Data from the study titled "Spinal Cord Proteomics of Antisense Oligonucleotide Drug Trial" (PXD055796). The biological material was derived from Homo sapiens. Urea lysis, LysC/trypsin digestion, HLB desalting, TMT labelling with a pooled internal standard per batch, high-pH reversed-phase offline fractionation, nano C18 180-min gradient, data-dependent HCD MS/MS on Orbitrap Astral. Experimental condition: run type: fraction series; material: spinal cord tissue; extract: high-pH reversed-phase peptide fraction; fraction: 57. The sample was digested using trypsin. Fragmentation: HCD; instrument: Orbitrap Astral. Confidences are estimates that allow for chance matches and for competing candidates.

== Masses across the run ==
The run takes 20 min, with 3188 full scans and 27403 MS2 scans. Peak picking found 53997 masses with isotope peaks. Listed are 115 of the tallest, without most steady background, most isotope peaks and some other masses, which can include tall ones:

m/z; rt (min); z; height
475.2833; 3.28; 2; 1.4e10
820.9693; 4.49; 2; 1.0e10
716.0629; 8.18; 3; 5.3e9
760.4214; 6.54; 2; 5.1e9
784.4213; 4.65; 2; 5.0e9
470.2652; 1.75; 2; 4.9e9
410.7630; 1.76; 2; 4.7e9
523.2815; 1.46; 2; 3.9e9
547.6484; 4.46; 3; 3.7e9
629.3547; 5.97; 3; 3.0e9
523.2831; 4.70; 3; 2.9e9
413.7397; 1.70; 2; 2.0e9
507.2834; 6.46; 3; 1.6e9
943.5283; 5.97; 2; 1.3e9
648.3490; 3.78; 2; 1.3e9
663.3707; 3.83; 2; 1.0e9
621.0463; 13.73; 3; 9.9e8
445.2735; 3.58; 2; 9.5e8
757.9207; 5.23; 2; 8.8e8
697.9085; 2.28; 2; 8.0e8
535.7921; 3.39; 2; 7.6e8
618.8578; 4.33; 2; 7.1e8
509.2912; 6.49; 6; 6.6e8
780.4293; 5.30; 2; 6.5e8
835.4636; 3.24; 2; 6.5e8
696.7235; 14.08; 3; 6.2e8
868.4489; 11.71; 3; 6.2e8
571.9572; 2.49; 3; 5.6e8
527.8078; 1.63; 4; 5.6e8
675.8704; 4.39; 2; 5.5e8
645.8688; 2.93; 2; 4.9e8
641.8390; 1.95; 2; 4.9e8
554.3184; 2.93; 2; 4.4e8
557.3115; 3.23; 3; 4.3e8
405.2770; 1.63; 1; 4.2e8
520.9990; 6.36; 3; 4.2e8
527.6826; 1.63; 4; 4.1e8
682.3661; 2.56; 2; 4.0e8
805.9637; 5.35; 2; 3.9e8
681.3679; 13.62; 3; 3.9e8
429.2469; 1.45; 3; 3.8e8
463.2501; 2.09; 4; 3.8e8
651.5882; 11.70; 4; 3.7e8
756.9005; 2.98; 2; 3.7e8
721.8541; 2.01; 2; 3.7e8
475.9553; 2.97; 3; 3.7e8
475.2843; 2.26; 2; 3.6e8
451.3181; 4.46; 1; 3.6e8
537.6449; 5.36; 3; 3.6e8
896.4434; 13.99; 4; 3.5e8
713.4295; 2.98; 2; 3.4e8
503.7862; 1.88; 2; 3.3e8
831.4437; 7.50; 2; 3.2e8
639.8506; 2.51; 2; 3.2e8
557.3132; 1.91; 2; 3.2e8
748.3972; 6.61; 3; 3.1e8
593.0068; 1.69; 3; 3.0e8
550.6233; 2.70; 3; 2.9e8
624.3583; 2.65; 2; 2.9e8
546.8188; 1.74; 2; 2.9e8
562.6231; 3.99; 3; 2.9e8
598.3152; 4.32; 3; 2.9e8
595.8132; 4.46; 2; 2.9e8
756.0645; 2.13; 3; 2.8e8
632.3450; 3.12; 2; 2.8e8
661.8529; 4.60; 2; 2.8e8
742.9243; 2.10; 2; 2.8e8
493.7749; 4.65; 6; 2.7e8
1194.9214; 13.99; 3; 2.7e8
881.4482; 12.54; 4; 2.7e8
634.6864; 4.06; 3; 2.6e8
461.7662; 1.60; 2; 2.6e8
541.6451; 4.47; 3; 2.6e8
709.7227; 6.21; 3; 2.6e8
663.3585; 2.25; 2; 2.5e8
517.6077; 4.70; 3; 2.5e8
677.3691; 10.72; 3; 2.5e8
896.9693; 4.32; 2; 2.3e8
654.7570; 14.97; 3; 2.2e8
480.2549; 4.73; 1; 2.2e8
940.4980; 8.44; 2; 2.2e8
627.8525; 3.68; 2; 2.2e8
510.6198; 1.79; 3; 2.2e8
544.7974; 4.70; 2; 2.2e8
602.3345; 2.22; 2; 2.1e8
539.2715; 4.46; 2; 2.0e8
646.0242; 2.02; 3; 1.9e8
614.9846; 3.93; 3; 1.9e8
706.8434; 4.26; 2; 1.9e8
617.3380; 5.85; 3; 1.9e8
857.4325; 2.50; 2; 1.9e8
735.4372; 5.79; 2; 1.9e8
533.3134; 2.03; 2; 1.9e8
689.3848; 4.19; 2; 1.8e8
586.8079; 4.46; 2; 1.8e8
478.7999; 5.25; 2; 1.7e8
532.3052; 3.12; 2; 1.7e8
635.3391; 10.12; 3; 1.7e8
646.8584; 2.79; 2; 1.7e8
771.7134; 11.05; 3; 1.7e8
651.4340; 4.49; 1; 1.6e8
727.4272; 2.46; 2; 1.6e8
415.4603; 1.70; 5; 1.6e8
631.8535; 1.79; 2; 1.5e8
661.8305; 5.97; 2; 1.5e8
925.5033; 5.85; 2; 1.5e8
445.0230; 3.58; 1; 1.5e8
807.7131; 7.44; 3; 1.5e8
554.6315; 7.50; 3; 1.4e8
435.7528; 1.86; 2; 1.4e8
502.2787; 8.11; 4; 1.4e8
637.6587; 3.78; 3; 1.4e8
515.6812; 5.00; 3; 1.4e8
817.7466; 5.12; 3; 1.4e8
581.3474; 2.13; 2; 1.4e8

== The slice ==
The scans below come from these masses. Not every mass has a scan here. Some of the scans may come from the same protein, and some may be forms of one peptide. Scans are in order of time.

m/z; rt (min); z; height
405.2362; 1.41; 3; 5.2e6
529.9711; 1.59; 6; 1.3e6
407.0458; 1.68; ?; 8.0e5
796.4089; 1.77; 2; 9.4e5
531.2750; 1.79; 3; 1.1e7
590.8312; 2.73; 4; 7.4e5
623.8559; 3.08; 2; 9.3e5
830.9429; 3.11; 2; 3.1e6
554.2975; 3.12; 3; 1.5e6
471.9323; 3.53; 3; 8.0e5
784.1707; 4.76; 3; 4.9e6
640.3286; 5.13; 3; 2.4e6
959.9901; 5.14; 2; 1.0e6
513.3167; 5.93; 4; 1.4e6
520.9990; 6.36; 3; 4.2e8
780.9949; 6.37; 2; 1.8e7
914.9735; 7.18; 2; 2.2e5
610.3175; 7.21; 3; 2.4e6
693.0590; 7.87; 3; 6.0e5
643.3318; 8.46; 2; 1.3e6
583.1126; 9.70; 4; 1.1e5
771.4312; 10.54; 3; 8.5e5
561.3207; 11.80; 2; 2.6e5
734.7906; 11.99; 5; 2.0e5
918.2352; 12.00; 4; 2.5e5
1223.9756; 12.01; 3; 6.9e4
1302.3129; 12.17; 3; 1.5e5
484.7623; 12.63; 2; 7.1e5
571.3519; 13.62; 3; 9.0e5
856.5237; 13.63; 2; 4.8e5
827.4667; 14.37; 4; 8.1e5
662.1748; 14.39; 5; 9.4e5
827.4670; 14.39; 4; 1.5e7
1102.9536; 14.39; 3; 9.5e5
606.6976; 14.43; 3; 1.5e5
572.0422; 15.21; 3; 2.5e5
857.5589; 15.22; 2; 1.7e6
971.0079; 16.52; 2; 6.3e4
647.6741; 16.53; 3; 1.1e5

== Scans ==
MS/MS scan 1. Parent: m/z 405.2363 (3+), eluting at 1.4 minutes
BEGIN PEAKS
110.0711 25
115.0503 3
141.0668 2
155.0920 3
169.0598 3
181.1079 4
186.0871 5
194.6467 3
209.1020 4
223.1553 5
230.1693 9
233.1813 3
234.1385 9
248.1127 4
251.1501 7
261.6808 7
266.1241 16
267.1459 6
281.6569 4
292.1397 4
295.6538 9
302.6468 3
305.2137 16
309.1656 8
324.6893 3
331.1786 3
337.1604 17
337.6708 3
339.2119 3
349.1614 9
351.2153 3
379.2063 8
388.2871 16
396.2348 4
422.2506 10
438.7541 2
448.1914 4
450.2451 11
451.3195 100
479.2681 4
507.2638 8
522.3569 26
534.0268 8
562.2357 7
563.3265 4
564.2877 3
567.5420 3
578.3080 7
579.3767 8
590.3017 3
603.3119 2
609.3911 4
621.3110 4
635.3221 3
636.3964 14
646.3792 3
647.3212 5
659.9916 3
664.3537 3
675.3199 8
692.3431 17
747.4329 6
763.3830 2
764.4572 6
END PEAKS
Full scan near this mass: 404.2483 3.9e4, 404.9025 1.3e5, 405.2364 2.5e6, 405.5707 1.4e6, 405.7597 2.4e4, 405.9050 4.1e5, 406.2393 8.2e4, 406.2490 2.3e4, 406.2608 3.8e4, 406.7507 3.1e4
Candidate peptides: no confident match

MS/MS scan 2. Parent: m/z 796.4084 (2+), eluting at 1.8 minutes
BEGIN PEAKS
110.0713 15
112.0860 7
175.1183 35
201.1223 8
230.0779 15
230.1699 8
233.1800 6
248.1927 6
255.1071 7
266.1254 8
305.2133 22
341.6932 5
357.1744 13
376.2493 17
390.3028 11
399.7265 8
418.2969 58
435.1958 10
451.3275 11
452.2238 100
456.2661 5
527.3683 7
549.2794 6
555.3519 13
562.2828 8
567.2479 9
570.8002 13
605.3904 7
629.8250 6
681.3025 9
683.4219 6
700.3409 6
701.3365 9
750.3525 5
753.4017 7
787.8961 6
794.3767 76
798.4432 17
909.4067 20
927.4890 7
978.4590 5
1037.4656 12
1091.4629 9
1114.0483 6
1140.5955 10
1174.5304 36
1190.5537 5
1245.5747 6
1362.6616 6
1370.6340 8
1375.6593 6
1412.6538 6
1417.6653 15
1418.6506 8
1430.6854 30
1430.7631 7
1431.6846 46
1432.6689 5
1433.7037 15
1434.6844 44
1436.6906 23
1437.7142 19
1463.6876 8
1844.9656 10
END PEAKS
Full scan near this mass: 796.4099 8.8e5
Candidate peptides:
#1 [+304.2071]-LHQDINDYNR (confidence 0.99)
Protein: E3 ubiquitin-protein ligase RNF170 (RNF170, Q96K19)
Labelled peaks:
175.1183: y1
452.2238: y3
567.2479: y4
681.3025: y5
794.3767: y6
909.4067: y7
1037.4656: y8
1174.5304: y9
418.2969: b1
555.3519: b2
683.4219: b3
798.4432: b4
456.2661: b5++
1140.5955: b7
570.8002: b7++
435.1958: y3-NH3
562.2828: b7-NH3++
700.3409: b9-H2O++
390.3028: a1
527.3683: a2
787.8961: prec-NH3++
230.0779: internal ND
266.1254: internal HQ
357.1744: internal QDI
110.0713: imm. H
112.0860: imm. R-NH3
305.2133: intact tag

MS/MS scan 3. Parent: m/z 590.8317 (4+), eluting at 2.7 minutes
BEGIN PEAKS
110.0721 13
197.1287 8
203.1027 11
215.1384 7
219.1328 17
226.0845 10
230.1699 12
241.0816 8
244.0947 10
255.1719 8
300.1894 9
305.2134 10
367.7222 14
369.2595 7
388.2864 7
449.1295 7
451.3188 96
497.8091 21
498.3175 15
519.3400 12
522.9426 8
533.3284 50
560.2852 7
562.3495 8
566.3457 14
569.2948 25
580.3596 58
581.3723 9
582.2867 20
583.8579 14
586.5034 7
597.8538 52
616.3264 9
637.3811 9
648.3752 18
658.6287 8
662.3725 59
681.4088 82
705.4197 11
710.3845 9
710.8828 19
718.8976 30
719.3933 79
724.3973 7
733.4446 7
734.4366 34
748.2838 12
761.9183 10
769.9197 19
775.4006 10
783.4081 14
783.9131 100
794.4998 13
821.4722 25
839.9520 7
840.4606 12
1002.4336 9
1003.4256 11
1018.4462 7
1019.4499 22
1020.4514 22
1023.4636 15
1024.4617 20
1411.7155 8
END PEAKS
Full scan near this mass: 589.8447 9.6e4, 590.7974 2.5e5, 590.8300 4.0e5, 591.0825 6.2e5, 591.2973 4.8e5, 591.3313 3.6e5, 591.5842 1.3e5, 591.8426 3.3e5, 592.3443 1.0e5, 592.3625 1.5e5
Candidate peptides:
#1 [+304.2071]-K[+304.2071]QEAEENEITEK[+304.2071] (confidence 0.99)
Protein: Ubiquitin carboxyl-terminal hydrolase 8 (USP8, P40818)
Labelled peaks:
451.3188: y1
580.3596: y2
681.4088: y3
794.4998: y4
369.2595: b1++
497.8091: b3++
533.3284: b4++
597.8538: b5++
662.3725: b6++
719.3933: b7++
783.9131: b8++
840.4606: b9++
562.3495: y2-H2O
710.3845: b7-H2O++
710.8828: b7-NH3++
775.4006: b8-NH3++
197.1287: internal IT-H2O
215.1384: internal IT
305.2134: intact tag

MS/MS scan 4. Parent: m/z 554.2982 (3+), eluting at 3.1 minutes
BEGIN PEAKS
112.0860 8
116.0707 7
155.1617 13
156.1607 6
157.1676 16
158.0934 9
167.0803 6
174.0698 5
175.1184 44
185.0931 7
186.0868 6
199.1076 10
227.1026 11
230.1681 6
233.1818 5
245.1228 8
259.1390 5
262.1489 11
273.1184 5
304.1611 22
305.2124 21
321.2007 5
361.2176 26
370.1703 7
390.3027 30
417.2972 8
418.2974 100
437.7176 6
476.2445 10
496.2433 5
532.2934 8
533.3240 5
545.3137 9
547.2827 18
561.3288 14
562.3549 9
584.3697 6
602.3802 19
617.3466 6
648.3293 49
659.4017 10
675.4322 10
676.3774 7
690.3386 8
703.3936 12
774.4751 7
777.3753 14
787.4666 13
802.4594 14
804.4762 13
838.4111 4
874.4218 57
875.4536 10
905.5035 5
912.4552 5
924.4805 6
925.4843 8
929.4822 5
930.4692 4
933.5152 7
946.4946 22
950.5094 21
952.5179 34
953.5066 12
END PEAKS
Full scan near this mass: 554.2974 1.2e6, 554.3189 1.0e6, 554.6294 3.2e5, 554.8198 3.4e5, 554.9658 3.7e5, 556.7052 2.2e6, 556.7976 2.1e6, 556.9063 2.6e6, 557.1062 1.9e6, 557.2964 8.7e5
Candidate peptides:
#1 [+304.2071]-IPSGQPETADVSR (confidence 0.99)
Protein: Exopolyphosphatase PRUNE1 (PRUNE1, Q86TP1)
Labelled peaks:
175.1184: y1
262.1489: y2
361.2176: y3
476.2445: y4
547.2827: y5
648.3293: y6
777.3753: y7
874.4218: y8
437.7176: y8++
418.2974: b1
602.3802: b3
659.4017: b4
787.4666: b5
158.0934: y1-NH3
245.1228: y2-NH3
584.3697: b3-H2O
390.3027: a1
167.0803: internal PS-H2O
185.0931: internal PS
186.0868: internal GQ
199.1076: internal PE-CO
227.1026: internal PE
273.1184: internal SGQ
370.1703: internal PSGQ
112.0860: imm. R-NH3
305.2124: intact tag

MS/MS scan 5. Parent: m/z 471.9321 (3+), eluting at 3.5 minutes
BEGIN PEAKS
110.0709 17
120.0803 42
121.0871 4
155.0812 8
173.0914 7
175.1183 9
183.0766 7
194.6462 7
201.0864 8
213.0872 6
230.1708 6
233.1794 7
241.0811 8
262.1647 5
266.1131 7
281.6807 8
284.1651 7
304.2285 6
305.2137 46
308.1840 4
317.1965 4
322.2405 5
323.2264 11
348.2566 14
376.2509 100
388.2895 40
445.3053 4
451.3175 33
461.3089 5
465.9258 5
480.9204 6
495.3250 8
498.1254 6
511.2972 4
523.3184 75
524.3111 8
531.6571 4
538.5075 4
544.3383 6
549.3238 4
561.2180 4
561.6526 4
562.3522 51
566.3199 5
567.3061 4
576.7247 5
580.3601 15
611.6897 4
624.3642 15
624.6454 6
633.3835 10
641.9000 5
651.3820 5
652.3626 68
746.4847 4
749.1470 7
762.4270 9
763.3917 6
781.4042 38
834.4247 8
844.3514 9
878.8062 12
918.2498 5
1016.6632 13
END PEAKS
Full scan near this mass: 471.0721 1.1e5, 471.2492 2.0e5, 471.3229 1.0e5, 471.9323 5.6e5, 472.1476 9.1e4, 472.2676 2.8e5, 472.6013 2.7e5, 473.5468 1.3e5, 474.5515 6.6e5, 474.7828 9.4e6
Candidate peptides:
#1 [+304.2071]-AFEEAE[-18.0106]K[+304.2071] (confidence 0.80)
Protein: Transitional endoplasmic reticulum ATPase (VCP, P55072), if the peptide is right
Labelled peaks:
451.3175: y1
562.3522: y2
281.6807: y2++
633.3835: y3
317.1965: y3++
762.4270: y4
376.2509: b1
523.3184: b2
652.3626: b3
781.4042: b4
544.3383: y2-H2O
763.3917: b4-H2O
834.4247: b5-H2O
348.2566: a1
495.3250: a2
624.3642: a3
465.9258: prec-H2O+++
155.0812: internal AE[-18.0106]-CO
173.0914: internal EA-CO
183.0766: internal AE[-18.0106]
201.0864: internal EA
120.0803: imm. F
305.2137: intact tag

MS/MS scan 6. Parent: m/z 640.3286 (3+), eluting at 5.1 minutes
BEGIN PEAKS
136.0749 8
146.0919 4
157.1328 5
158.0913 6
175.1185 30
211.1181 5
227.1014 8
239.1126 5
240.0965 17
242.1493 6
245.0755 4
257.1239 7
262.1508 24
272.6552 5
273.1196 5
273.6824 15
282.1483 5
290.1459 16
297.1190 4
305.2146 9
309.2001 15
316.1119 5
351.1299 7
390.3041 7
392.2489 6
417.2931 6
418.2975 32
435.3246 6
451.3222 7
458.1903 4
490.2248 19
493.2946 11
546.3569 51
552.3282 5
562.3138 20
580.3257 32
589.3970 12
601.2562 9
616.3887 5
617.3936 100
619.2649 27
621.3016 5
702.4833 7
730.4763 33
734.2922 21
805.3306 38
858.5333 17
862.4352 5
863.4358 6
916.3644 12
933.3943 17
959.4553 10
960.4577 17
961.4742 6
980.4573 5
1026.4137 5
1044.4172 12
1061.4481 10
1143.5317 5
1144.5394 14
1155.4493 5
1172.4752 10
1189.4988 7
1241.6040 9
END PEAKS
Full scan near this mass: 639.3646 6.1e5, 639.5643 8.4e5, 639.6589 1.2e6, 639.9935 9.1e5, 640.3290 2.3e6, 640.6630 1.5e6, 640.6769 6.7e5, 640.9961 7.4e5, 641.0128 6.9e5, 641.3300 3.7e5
Candidate peptides:
#1 [+304.2071]-IQALQQQADEAEDR (confidence 0.99)
Protein: Tropomyosin alpha-4 chain (TPM4, P67936)
Labelled peaks:
175.1185: y1
290.1459: y2
490.2248: y4
619.2649: y5
734.2922: y6
805.3306: y7
933.3943: y8
1061.4481: y9
1189.4988: y10
418.2975: b1
546.3569: b2
617.3936: b3
730.4763: b4
858.5333: b5
158.0913: y1-NH3
273.1196: y2-NH3
601.2562: y5-H2O
916.3644: y8-NH3
458.1903: y8-H2O++
1044.4172: y9-NH3
1172.4752: y10-NH3
390.3041: a1
589.3970: a3
702.4833: a4
242.1493: internal LQ
245.0755: internal DE
257.1239: internal QQ
316.1119: internal ADE
305.2146: intact tag

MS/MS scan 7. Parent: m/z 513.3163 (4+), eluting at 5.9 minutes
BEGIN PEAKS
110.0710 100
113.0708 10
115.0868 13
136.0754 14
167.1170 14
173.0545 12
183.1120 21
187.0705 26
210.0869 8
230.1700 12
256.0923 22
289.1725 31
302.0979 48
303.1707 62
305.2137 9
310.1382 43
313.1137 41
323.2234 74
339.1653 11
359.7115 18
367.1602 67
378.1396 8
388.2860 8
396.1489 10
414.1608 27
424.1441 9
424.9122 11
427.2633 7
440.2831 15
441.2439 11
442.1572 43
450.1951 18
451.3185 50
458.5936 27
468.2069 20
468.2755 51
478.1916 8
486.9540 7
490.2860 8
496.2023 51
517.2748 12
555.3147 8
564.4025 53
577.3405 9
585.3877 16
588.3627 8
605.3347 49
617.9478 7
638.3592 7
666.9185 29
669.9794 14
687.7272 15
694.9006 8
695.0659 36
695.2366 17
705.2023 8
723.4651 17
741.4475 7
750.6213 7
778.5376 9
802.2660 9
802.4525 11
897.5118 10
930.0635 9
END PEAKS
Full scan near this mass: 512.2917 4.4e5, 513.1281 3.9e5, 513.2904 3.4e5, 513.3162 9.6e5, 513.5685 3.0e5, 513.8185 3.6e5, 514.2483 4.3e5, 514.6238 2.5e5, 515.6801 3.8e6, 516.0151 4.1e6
Candidate peptides:
#1 [+304.2071]-YHLTPVRMAIIK[+304.2071] (confidence 0.99)
Protein: LINE-1 retrotransposable element ORF2 protein (O00370)
Labelled peaks:
451.3185: y1
564.4025: y2
440.2831: y5++
666.9185: y9++
723.4651: y10++
468.2755: b1
605.3347: b2
303.1707: b2++
359.7115: b3++
458.5936: b9+++
577.3405: a2
110.0710: imm. H
136.0754: imm. Y
305.2137: intact tag

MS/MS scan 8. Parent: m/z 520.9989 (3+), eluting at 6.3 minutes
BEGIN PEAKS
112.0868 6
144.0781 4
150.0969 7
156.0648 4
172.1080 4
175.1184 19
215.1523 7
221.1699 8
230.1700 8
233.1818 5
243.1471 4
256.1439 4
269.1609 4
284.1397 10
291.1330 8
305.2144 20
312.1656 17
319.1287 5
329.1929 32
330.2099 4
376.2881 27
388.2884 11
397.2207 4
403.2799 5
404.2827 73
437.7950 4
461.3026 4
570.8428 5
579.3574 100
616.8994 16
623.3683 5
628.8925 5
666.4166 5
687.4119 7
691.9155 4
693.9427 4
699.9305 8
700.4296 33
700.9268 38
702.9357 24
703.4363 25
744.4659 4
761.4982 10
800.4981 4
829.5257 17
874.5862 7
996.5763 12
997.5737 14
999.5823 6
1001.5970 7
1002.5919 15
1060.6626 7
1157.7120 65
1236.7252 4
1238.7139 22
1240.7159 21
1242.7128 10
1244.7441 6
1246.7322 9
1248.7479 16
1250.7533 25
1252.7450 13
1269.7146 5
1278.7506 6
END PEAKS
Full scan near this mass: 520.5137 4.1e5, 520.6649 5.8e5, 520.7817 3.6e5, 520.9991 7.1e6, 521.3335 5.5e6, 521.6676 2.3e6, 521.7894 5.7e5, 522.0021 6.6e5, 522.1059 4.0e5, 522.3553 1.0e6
Candidate peptides:
#1 [+304.2071]-VPWLK[+304.2071]PGR (confidence 0.99)
Protein: Isoform 3 of Myelin basic protein (MBP, P02686-3)
Labelled peaks:
175.1184: y1
329.1929: y3
761.4982: y4
874.5862: y5
437.7950: y5++
1060.6626: y6
1157.7120: y7
579.3574: y7++
404.2827: b1
687.4119: b3
800.4981: b4
616.8994: b5++
693.9427: b7++
312.1656: y3-NH3
744.4659: y4-NH3
570.8428: y7-NH3++
376.2881: a1
256.1439: internal PW-CO
284.1397: internal PW
397.2207: internal PWL
829.5257: internal PWLK[+304.2071]
112.0868: imm. R-NH3
305.2144: intact tag

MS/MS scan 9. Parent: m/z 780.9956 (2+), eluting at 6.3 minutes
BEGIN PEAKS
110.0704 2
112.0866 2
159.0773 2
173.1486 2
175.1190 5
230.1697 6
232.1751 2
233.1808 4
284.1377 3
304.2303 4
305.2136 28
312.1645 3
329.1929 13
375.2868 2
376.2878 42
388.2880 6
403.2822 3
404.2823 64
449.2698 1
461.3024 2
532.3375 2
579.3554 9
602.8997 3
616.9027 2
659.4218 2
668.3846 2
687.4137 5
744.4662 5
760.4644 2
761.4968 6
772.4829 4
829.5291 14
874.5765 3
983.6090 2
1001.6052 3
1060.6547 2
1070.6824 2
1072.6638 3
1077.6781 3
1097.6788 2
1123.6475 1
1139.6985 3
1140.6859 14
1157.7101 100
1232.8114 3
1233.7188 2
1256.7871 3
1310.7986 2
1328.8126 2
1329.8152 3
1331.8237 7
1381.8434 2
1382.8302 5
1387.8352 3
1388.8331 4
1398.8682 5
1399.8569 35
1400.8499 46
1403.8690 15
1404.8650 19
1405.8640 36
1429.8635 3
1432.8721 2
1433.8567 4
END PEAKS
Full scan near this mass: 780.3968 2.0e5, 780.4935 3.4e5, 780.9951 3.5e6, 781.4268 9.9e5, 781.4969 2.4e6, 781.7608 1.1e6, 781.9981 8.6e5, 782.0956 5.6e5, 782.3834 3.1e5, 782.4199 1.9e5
The same neutral mass as scan 8, in a different charge state and at about the same time. Recurring here: that scan's b5++, y1, y3, y4, y5, y6, y7 and y7++.
Candidate peptides:
#1 [+304.2071]-VPWLK[+304.2071]PGR (confidence 0.99)
Protein: Isoform 3 of Myelin basic protein (MBP, P02686-3)
Labelled peaks:
175.1190: y1
329.1929: y3
761.4968: y4
874.5765: y5
1060.6547: y6
1157.7101: y7
579.3554: y7++
404.2823: b1
687.4137: b3
1232.8114: b5
616.9027: b5++
312.1645: y3-NH3
744.4662: y4-NH3
1140.6859: y7-NH3
376.2878: a1
659.4218: a3
772.4829: prec-NH3++
284.1377: internal PW
829.5291: internal PWLK[+304.2071]
112.0866: imm. R-NH3
305.2136: intact tag

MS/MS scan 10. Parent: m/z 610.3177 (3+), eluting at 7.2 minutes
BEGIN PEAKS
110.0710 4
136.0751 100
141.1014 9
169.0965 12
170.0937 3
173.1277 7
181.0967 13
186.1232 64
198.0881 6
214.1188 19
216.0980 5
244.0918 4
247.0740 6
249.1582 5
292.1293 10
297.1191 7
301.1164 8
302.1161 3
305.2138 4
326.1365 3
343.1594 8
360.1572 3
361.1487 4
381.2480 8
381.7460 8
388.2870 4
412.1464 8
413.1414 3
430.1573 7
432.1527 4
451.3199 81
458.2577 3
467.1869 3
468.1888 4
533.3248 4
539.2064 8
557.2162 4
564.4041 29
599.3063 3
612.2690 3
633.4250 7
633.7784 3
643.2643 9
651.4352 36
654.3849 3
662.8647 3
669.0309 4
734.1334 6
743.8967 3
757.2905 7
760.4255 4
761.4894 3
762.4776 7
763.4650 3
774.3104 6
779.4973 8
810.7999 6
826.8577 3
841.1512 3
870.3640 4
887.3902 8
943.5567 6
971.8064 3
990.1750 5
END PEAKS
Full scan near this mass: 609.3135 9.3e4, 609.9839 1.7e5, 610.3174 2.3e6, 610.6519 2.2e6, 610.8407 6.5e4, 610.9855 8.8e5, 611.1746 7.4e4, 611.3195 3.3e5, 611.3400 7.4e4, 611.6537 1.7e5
Candidate peptides:
#1 NVEGQDMLYQSLK[+304.2071] (confidence 0.99)
Protein: AP-2 complex subunit beta (AP2B1, P63010) (or a close relative)
Labelled peaks:
451.3199: y1
564.4041: y2
651.4352: y3
779.4973: y4
743.8967: y10++
214.1188: b2
343.1594: b3
643.2643: b6
774.3104: b7
887.3902: b8
633.4250: y3-H2O
761.4894: y4-H2O
762.4776: y4-NH3
381.2480: y4-H2O++
326.1365: b3-NH3
757.2905: b7-NH3
870.3640: b8-NH3
186.1232: a2
198.0881: internal QS-H2O
216.0980: internal QS
244.0918: internal QD
247.0740: internal DM
292.1293: internal YQ
301.1164: internal GQD
360.1572: internal DML
430.1573: internal EGQD
432.1527: internal GQDM
136.0751: imm. Y
305.2138: intact tag

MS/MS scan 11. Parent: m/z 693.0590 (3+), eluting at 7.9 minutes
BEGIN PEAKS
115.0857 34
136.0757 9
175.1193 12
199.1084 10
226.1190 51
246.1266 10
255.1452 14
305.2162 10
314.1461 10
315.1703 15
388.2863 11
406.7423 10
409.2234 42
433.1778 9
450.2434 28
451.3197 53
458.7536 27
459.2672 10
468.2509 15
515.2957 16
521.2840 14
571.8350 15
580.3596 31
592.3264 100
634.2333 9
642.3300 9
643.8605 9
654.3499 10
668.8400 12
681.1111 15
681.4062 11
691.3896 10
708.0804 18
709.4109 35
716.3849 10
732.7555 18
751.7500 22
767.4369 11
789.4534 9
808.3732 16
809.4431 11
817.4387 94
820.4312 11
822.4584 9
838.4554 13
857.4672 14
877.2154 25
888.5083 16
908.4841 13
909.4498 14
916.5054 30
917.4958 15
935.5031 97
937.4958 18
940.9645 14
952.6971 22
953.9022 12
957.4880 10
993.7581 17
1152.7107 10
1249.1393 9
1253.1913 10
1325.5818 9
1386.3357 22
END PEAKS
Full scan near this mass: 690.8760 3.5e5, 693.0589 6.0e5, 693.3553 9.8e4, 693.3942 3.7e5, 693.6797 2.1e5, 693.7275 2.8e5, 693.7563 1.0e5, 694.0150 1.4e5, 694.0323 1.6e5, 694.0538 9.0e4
Candidate peptides:
#1 [+304.2071]-ESAPQVLLPEEEK[+304.2071] (confidence 0.99)
Protein: Isoform 1 of Rho guanine nucleotide exchange factor 7 (ARHGEF7, Q14155-1) (or a close relative)
Labelled peaks:
451.3197: y1
580.3596: y2
709.4109: y3
838.4554: y4
935.5031: y5
468.2509: y5++
822.4584: y12++
521.2840: b2
592.3264: b3
817.4387: b5
916.5054: b6
691.3896: y3-H2O
820.4312: y4-H2O
917.4958: y5-H2O
888.5083: a6
226.1190: internal PQ
305.2162: intact tag

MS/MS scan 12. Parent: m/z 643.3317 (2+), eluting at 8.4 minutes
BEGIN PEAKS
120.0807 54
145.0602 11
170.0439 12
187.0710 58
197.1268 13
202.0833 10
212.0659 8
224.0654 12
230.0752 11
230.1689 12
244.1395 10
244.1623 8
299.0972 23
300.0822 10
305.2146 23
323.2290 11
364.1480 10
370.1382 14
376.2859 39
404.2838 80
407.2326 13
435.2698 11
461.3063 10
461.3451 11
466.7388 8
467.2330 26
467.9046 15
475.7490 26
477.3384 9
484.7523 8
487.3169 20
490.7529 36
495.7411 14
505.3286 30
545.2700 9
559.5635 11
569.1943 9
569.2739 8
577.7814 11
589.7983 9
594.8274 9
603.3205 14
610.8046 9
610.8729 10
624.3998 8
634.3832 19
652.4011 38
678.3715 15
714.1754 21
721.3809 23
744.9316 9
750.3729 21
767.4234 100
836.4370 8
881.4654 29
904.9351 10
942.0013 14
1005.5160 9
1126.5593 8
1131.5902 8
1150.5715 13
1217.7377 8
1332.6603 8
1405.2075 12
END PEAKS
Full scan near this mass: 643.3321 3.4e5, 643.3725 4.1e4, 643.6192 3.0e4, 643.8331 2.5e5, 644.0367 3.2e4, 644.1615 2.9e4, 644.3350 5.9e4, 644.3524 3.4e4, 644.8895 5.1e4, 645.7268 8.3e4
Candidate peptides:
#1 [+304.2071]-VTFDNSGEL (confidence 0.98)
Protein: Endonuclease domain-containing 1 protein (ENDOD1, O94919)
Labelled peaks:
404.2838: b1
505.3286: b2
652.4011: b3
767.4234: b4
881.4654: b5
487.3169: b2-H2O
634.3832: b3-H2O
376.2859: a1
477.3384: a2
624.3998: a3
364.1480: internal TFD
120.0807: imm. F
305.2146: intact tag

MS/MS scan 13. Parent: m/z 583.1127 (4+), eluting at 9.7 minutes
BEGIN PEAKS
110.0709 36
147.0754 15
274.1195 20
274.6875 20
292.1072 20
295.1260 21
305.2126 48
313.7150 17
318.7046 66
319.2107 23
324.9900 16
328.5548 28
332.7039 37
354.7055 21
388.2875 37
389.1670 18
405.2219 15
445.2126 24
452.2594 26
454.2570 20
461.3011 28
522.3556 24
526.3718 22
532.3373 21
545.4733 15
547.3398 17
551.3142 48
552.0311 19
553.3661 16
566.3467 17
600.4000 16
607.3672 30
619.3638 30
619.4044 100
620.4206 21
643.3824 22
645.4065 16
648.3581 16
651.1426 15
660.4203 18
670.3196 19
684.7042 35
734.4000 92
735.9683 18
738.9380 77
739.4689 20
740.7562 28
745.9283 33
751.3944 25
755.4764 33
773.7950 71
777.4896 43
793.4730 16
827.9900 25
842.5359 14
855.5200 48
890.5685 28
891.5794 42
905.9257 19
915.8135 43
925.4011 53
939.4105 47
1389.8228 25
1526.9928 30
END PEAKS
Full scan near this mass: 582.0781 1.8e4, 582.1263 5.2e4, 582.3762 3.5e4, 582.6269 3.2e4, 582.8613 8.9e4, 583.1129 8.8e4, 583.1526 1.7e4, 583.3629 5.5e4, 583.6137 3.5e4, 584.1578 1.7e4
Candidate peptides:
#1 [+304.2071]-M[+15.9949]VILLC[+57.0215]NLK[+304.2071]PAK[+304.2071] selected as M+1 (confidence 0.65)
Protein: Aminoacyl tRNA synthase complex-interacting multifunctional protein 1 (AIMP1, Q12904), if the peptide is right
Labelled peaks:
522.3556: y2
619.4044: y3
551.3142: b2
777.4896: b4
890.5685: b5
855.5200: b9++
600.4000: b3-CH4SO
305.2126: intact tag
891.5794: b5 isotope

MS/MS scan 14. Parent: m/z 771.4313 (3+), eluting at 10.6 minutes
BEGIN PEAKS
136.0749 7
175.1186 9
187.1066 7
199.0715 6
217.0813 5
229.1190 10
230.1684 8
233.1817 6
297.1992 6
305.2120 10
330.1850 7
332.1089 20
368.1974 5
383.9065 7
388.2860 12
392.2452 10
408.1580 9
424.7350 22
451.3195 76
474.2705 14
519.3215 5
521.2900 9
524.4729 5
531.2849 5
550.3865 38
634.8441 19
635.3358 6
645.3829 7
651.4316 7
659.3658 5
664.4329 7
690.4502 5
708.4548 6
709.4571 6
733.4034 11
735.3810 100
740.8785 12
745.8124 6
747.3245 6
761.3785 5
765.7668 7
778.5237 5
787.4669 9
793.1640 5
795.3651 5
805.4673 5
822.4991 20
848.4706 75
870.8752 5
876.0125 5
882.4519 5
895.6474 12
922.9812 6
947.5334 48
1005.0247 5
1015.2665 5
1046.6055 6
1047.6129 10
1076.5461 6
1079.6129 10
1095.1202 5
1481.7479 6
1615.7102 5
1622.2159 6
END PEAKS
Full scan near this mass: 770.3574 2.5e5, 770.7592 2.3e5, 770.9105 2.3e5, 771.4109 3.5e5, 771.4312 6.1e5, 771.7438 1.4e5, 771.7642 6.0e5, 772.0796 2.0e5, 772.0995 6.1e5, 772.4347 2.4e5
Candidate peptides:
#1 [+304.2071]-SEVDIVVSEDLNGTVK[+304.2071] (confidence 0.99)
Protein: Inhibitor of nuclear factor kappa-B kinase subunit beta (IKBKB, O14920)
Labelled peaks:
451.3195: y1
550.3865: y2
651.4316: y3
708.4548: y4
822.4991: y5
392.2452: b1
521.2900: b2
735.3810: b4
848.4706: b5
947.5334: b6
1046.6055: b7
690.4502: y4-H2O
805.4673: y5-NH3
187.1066: internal VS
199.0715: internal SE-H2O
217.0813: internal SE
229.1190: internal EV
332.1089: internal SED
305.2120: intact tag

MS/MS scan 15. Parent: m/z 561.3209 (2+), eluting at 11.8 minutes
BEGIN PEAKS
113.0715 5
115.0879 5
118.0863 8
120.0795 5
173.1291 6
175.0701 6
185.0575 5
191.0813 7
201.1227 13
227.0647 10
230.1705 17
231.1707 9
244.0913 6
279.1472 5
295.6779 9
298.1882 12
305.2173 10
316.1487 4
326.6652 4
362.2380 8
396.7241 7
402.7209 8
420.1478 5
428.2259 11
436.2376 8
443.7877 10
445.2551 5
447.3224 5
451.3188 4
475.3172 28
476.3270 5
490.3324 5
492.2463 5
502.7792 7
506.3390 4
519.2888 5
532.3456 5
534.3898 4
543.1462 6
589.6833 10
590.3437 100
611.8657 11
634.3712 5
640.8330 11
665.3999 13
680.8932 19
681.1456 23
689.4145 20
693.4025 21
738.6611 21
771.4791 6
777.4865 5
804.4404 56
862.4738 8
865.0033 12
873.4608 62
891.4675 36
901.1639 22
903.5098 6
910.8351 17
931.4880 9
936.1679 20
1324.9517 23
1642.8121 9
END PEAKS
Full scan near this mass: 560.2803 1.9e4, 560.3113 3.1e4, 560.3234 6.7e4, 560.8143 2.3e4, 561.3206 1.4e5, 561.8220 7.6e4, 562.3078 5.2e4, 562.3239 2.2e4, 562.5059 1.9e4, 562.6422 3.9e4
Candidate peptides:
#1 [+304.2071]-GLDVDSLV (confidence 0.99)
Protein: Large ribosomal subunit protein uL22 (RPL17, P18621)
Labelled peaks:
118.0863: y1
231.1707: y2
362.2380: b1
475.3172: b2
590.3437: b3
689.4145: b4
804.4404: b5
891.4675: b6
873.4608: b6-H2O
447.3224: a2
316.1487: internal DSL

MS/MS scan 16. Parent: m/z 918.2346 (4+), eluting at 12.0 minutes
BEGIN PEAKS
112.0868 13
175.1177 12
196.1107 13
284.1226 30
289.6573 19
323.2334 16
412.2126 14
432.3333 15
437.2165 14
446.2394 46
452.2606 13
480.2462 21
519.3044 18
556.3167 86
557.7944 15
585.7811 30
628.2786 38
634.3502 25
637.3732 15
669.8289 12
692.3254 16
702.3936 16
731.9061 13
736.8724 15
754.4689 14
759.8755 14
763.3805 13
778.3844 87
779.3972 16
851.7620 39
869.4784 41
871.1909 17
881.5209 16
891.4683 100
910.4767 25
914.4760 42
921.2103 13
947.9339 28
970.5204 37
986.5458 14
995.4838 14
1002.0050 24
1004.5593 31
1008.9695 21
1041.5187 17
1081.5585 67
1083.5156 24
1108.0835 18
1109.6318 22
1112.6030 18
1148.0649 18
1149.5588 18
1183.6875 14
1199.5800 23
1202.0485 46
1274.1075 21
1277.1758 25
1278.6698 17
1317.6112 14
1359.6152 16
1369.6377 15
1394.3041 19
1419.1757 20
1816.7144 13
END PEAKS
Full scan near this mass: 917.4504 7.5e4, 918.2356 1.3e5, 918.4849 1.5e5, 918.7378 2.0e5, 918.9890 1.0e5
Candidate peptides:
#1 [+304.2071]-SGEEALIIPPDAVAVDC[+57.0215]K[+304.2071]DPDDVVPVGQR (confidence 0.90)
Protein: Integral membrane protein 2B (ITM2B, Q9Y287)
Labelled peaks:
175.1177: y1
556.3167: y5
869.4784: y8
1081.5585: y10
1002.0050: y15++
851.7620: y21+++
778.3844: b5
891.4683: b6
1004.5593: b7
986.5458: b7-H2O
284.1226: internal PDA
112.0868: imm. R-NH3

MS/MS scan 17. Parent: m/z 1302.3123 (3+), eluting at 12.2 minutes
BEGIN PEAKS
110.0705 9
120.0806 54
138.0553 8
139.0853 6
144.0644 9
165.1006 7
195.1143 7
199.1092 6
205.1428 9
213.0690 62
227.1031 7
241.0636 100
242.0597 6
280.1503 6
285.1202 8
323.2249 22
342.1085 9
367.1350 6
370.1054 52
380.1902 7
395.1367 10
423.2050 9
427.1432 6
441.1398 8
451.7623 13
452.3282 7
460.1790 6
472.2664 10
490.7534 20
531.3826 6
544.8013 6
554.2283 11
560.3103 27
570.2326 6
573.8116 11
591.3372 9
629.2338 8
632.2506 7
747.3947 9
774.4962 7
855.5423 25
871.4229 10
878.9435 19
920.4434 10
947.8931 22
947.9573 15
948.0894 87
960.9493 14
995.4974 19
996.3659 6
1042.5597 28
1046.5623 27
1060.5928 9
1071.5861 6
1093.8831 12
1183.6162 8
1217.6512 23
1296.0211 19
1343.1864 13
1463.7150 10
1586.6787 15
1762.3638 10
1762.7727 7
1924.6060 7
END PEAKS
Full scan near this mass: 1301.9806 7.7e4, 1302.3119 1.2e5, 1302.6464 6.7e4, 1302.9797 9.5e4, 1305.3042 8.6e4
Candidate peptides:
#1 [+304.2071]-LLNQEEGEYYNVPIPEGDEEGN[+0.9840]MELRQK[+304.2071] selected as M+2 (confidence 0.35)
#2 [+304.2071]-LLNQEEGEYYNVPIPEGDEEGNMELRQ[+0.9840]K[+304.2071] selected as M+2 (confidence 0.15)
#3 [+304.2071]-LLNQEEGEYYN[+0.9840]VPIPEGDEEGNMELRQK[+304.2071] selected as M+2 (confidence 0.05)
Protein: Protein kinase C alpha type (PRKCA, P17252), if the peptide is right
Labelled peaks (top candidate):
920.4434: y13++
531.3826: b2
1217.6512: b8

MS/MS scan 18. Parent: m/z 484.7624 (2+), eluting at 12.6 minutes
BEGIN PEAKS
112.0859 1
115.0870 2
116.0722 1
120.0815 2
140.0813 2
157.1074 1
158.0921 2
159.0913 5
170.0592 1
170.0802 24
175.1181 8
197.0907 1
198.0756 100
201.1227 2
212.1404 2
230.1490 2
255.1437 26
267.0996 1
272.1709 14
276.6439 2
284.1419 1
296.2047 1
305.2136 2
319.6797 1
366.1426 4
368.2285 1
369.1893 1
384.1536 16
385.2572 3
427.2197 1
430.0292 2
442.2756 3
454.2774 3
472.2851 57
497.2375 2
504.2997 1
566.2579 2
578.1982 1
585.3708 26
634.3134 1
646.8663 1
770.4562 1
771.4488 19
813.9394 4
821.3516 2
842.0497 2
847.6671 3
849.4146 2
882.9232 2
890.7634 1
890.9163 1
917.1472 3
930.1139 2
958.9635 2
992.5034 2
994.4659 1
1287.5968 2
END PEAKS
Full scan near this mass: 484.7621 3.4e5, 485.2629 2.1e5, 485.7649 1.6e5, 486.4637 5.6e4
Candidate peptides: unknown

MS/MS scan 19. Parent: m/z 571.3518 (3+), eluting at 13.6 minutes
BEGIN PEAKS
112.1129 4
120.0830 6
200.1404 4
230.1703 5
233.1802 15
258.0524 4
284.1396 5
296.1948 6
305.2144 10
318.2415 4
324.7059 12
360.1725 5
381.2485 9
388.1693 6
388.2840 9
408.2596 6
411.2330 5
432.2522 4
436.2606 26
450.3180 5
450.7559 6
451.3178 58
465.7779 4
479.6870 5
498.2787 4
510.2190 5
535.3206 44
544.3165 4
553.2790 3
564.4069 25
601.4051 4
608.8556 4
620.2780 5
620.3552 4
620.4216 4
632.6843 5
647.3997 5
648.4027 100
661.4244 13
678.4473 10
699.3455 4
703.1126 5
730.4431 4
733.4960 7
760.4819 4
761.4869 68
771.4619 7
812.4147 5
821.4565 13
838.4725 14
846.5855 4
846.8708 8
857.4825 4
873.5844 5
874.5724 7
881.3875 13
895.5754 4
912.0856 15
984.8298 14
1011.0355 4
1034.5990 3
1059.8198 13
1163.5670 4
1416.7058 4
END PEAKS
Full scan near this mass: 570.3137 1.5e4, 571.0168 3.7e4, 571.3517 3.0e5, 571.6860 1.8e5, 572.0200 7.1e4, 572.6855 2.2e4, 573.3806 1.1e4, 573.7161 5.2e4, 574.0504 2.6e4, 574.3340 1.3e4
Candidate peptides:
#1 [+304.2071]-MVILLC[+57.0215]NLK[+304.2071] (confidence 0.99)
Protein: Aminoacyl tRNA synthase complex-interacting multifunctional protein 1 (AIMP1, Q12904)
Labelled peaks:
451.3178: y1
564.4069: y2
678.4473: y3
838.4725: y4
535.3206: b2
648.4027: b3
761.4869: b4
874.5724: b5
1034.5990: b6
661.4244: y3-NH3
821.4565: y4-NH3
408.2596: a1
733.4960: a4
305.2144: intact tag

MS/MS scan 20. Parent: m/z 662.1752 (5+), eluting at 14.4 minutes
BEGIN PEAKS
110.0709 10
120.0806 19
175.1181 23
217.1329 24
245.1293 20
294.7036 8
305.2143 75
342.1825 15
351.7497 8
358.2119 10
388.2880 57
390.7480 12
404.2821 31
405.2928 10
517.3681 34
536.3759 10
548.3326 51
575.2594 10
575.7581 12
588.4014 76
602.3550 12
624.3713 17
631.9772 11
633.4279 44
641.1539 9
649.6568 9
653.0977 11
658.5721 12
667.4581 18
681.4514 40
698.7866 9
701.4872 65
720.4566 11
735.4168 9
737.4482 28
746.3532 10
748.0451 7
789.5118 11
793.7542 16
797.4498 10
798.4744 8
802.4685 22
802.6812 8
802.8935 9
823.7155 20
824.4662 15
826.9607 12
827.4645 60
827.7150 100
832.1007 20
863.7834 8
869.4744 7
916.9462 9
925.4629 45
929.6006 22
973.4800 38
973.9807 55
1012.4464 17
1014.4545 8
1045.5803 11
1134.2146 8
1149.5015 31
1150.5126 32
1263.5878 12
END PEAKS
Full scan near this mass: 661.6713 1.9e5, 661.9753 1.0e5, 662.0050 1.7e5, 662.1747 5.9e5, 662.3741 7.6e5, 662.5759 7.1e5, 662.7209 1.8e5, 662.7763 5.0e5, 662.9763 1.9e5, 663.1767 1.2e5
Candidate peptides:
#1 [+304.2071]-VLALLDK[+304.2071]PPFLTQLHSC[+57.0215]FQTVDR (confidence 0.99)
Protein: Protein kinase C alpha type (PRKCA, P17252)
Labelled peaks:
175.1181: y1
1012.4464: y8
1149.5015: y9
575.2594: y9++
746.3532: y12++
802.8935: y13++
973.4800: y16++
404.2821: b1
517.3681: b2
588.4014: b3
701.4872: b4
929.6006: b6
681.4514: b7++
658.5721: prec-H2O^5
827.4645: prec++++
342.1825: internal PPF
358.2119: internal PFL
110.0709: imm. H
120.0806: imm. F
305.2143: intact tag
575.7581: y9++ isotope
827.7150: prec++++ isotope
973.9807: y16++ isotope
1150.5126: y9 isotope

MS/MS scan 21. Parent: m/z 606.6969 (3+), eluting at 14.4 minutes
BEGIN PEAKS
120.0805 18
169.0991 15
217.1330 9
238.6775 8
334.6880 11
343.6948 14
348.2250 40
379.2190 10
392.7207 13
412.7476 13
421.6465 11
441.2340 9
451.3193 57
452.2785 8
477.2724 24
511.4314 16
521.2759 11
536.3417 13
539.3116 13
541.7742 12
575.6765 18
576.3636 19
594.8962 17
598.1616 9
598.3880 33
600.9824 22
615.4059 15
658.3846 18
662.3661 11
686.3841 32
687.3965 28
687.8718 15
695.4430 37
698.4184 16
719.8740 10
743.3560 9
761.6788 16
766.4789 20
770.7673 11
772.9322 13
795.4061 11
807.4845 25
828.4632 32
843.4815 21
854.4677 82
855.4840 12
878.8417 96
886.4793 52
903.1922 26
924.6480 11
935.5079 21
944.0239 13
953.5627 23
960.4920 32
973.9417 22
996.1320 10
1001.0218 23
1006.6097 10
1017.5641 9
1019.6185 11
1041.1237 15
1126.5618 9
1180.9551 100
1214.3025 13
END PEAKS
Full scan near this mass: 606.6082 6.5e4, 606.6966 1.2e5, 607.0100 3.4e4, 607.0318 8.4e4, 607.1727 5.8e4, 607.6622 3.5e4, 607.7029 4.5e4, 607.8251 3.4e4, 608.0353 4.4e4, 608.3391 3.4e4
Candidate peptides:
#1 [+304.2071]-FSFPAVVAPFK[+304.2071] (confidence 0.99)
Protein: Glycine--tRNA ligase (GARS1, P41250)
Labelled peaks:
451.3193: y1
598.3880: y2
695.4430: y3
348.2250: y3++
766.4789: y4
452.2785: b1
539.3116: b2
686.3841: b3
854.4677: b5
658.3846: a3
120.0805: imm. F

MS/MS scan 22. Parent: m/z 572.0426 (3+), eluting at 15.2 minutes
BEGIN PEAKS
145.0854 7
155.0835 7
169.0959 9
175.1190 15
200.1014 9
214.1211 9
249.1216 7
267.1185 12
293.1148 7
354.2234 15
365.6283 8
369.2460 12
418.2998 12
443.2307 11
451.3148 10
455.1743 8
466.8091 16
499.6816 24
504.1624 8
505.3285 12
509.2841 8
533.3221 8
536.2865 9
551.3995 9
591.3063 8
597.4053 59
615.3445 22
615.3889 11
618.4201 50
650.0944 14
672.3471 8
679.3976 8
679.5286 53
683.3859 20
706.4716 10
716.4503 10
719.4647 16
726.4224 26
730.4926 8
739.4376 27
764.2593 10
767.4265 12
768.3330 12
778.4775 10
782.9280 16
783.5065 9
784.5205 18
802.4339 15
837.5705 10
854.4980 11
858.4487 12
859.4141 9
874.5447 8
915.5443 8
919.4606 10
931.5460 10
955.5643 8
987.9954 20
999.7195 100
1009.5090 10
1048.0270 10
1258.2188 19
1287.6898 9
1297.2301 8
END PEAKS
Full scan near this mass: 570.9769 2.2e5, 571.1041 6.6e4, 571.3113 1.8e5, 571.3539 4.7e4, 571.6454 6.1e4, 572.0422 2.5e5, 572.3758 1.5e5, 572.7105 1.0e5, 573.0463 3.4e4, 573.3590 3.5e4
Candidate peptides:
#1 [+304.2071]-ISITLVSVPLIVR (confidence 0.99)
Protein: Protein FAM210B, mitochondrial (FAM210B, Q96KR6)
Labelled peaks:
175.1190: y1
597.4053: y5
783.5065: y7
418.2998: b1
505.3285: b2
618.4201: b3
719.4647: b4

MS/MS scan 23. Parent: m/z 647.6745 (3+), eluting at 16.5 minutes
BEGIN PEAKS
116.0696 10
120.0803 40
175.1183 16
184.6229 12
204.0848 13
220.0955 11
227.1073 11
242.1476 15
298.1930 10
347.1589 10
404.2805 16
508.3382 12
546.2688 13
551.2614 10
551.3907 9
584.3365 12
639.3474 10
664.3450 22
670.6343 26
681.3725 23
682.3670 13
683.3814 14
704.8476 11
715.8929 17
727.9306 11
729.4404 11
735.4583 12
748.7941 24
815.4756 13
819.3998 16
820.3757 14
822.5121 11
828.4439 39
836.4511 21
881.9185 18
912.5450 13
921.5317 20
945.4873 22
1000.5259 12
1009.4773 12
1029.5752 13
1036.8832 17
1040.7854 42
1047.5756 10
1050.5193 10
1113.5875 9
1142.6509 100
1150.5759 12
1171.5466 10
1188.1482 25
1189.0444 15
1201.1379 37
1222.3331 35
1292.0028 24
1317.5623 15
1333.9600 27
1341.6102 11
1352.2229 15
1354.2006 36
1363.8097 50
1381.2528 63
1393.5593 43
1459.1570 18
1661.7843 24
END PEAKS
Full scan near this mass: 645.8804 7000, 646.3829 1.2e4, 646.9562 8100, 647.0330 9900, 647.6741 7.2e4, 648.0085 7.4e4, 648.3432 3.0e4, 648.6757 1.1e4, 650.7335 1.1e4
Candidate peptides:
#1 [+304.2071]-VYDFLSTFITSGMR (confidence 0.90)
Protein: Phospholipid transfer protein (PLTP, P55058)
Labelled peaks:
175.1183: y1
551.2614: y5
664.3450: y6
404.2805: b1
682.3670: b3
1029.5752: b6
120.0803: imm. F

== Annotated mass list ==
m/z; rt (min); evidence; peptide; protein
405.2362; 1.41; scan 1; unlabelled; -
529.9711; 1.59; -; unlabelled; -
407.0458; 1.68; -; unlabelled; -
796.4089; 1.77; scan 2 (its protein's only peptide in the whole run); [+304.2071]-LHQDINDYNR; RNF170 (rests on one peptide)
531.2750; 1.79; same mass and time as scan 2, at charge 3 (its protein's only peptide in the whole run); [+304.2071]-LHQDINDYNR; RNF170 (rests on one peptide)
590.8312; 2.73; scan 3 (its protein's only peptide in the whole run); [+304.2071]-K[+304.2071]QEAEENEITEK[+304.2071]; USP8 (rests on one peptide)
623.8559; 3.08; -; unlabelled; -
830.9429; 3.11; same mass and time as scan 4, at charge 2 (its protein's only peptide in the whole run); [+304.2071]-IPSGQPETADVSR; PRUNE1 (rests on one peptide)
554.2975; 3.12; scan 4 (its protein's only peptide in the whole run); [+304.2071]-IPSGQPETADVSR; PRUNE1 (rests on one peptide)
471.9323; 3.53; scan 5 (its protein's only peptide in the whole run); [+304.2071]-AFEEAE[-18.0106]K[+304.2071] (uncertain); VCP, if the peptide is right (rests on one peptide)
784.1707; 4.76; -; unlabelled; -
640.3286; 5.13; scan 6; [+304.2071]-IQALQQQADEAEDR; TPM4
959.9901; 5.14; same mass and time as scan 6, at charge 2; [+304.2071]-IQALQQQADEAEDR; TPM4
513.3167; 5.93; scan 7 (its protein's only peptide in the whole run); [+304.2071]-YHLTPVRMAIIK[+304.2071]; LINE-1 retrotransposable element ORF2 protein (O00370) (rests on one peptide)
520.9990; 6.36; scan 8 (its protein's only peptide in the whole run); [+304.2071]-VPWLK[+304.2071]PGR; MBP (rests on one peptide)
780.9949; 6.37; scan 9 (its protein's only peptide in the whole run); [+304.2071]-VPWLK[+304.2071]PGR; MBP (rests on one peptide)
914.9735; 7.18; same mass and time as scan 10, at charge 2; NVEGQDMLYQSLK[+304.2071]; AP2B1 (or a close relative)
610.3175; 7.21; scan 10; NVEGQDMLYQSLK[+304.2071]; AP2B1 (or a close relative)
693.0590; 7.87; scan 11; [+304.2071]-ESAPQVLLPEEEK[+304.2071]; ARHGEF7 (or a close relative)
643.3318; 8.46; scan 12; [+304.2071]-VTFDNSGEL; ENDOD1
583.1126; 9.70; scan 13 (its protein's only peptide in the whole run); [+304.2071]-M[+15.9949]VILLC[+57.0215]NLK[+304.2071]PAK[+304.2071] selected as M+1 (uncertain); AIMP1, if the peptide is right (rests on one peptide)
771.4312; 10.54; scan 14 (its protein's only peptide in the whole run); [+304.2071]-SEVDIVVSEDLNGTVK[+304.2071]; IKBKB (rests on one peptide)
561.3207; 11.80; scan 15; [+304.2071]-GLDVDSLV; RPL17
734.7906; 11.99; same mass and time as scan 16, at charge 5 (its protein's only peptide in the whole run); [+304.2071]-SGEEALIIPPDAVAVDC[+57.0215]K[+304.2071]DPDDVVPVGQR; ITM2B (rests on one peptide)
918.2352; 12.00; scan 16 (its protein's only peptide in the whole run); [+304.2071]-SGEEALIIPPDAVAVDC[+57.0215]K[+304.2071]DPDDVVPVGQR; ITM2B (rests on one peptide)
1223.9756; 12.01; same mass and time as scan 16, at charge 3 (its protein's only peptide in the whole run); [+304.2071]-SGEEALIIPPDAVAVDC[+57.0215]K[+304.2071]DPDDVVPVGQR; ITM2B (rests on one peptide)
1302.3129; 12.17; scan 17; [+304.2071]-LLNQEEGEYYNVPIPEGDEEGN[+0.9840]MELRQK[+304.2071] selected as M+2 (only a guess); PRKCA, if the peptide is right
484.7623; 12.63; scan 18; unlabelled; -
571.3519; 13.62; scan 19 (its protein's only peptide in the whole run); [+304.2071]-MVILLC[+57.0215]NLK[+304.2071]; AIMP1 (rests on one peptide)
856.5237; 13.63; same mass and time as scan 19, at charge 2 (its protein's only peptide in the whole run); [+304.2071]-MVILLC[+57.0215]NLK[+304.2071]; AIMP1 (rests on one peptide)
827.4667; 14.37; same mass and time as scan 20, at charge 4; [+304.2071]-VLALLDK[+304.2071]PPFLTQLHSC[+57.0215]FQTVDR; PRKCA
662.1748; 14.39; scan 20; [+304.2071]-VLALLDK[+304.2071]PPFLTQLHSC[+57.0215]FQTVDR; PRKCA
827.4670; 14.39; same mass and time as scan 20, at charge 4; [+304.2071]-VLALLDK[+304.2071]PPFLTQLHSC[+57.0215]FQTVDR; PRKCA
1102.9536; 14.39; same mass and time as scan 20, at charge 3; [+304.2071]-VLALLDK[+304.2071]PPFLTQLHSC[+57.0215]FQTVDR; PRKCA
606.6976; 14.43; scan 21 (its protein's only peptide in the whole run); [+304.2071]-FSFPAVVAPFK[+304.2071]; GARS1 (rests on one peptide)
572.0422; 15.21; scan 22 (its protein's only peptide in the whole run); [+304.2071]-ISITLVSVPLIVR; FAM210B (rests on one peptide)
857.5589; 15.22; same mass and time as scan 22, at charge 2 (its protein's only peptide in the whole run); [+304.2071]-ISITLVSVPLIVR; FAM210B (rests on one peptide)
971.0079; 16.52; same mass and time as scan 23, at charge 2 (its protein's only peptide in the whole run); [+304.2071]-VYDFLSTFITSGMR; PLTP (rests on one peptide)
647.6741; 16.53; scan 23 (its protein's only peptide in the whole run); [+304.2071]-VYDFLSTFITSGMR; PLTP (rests on one peptide)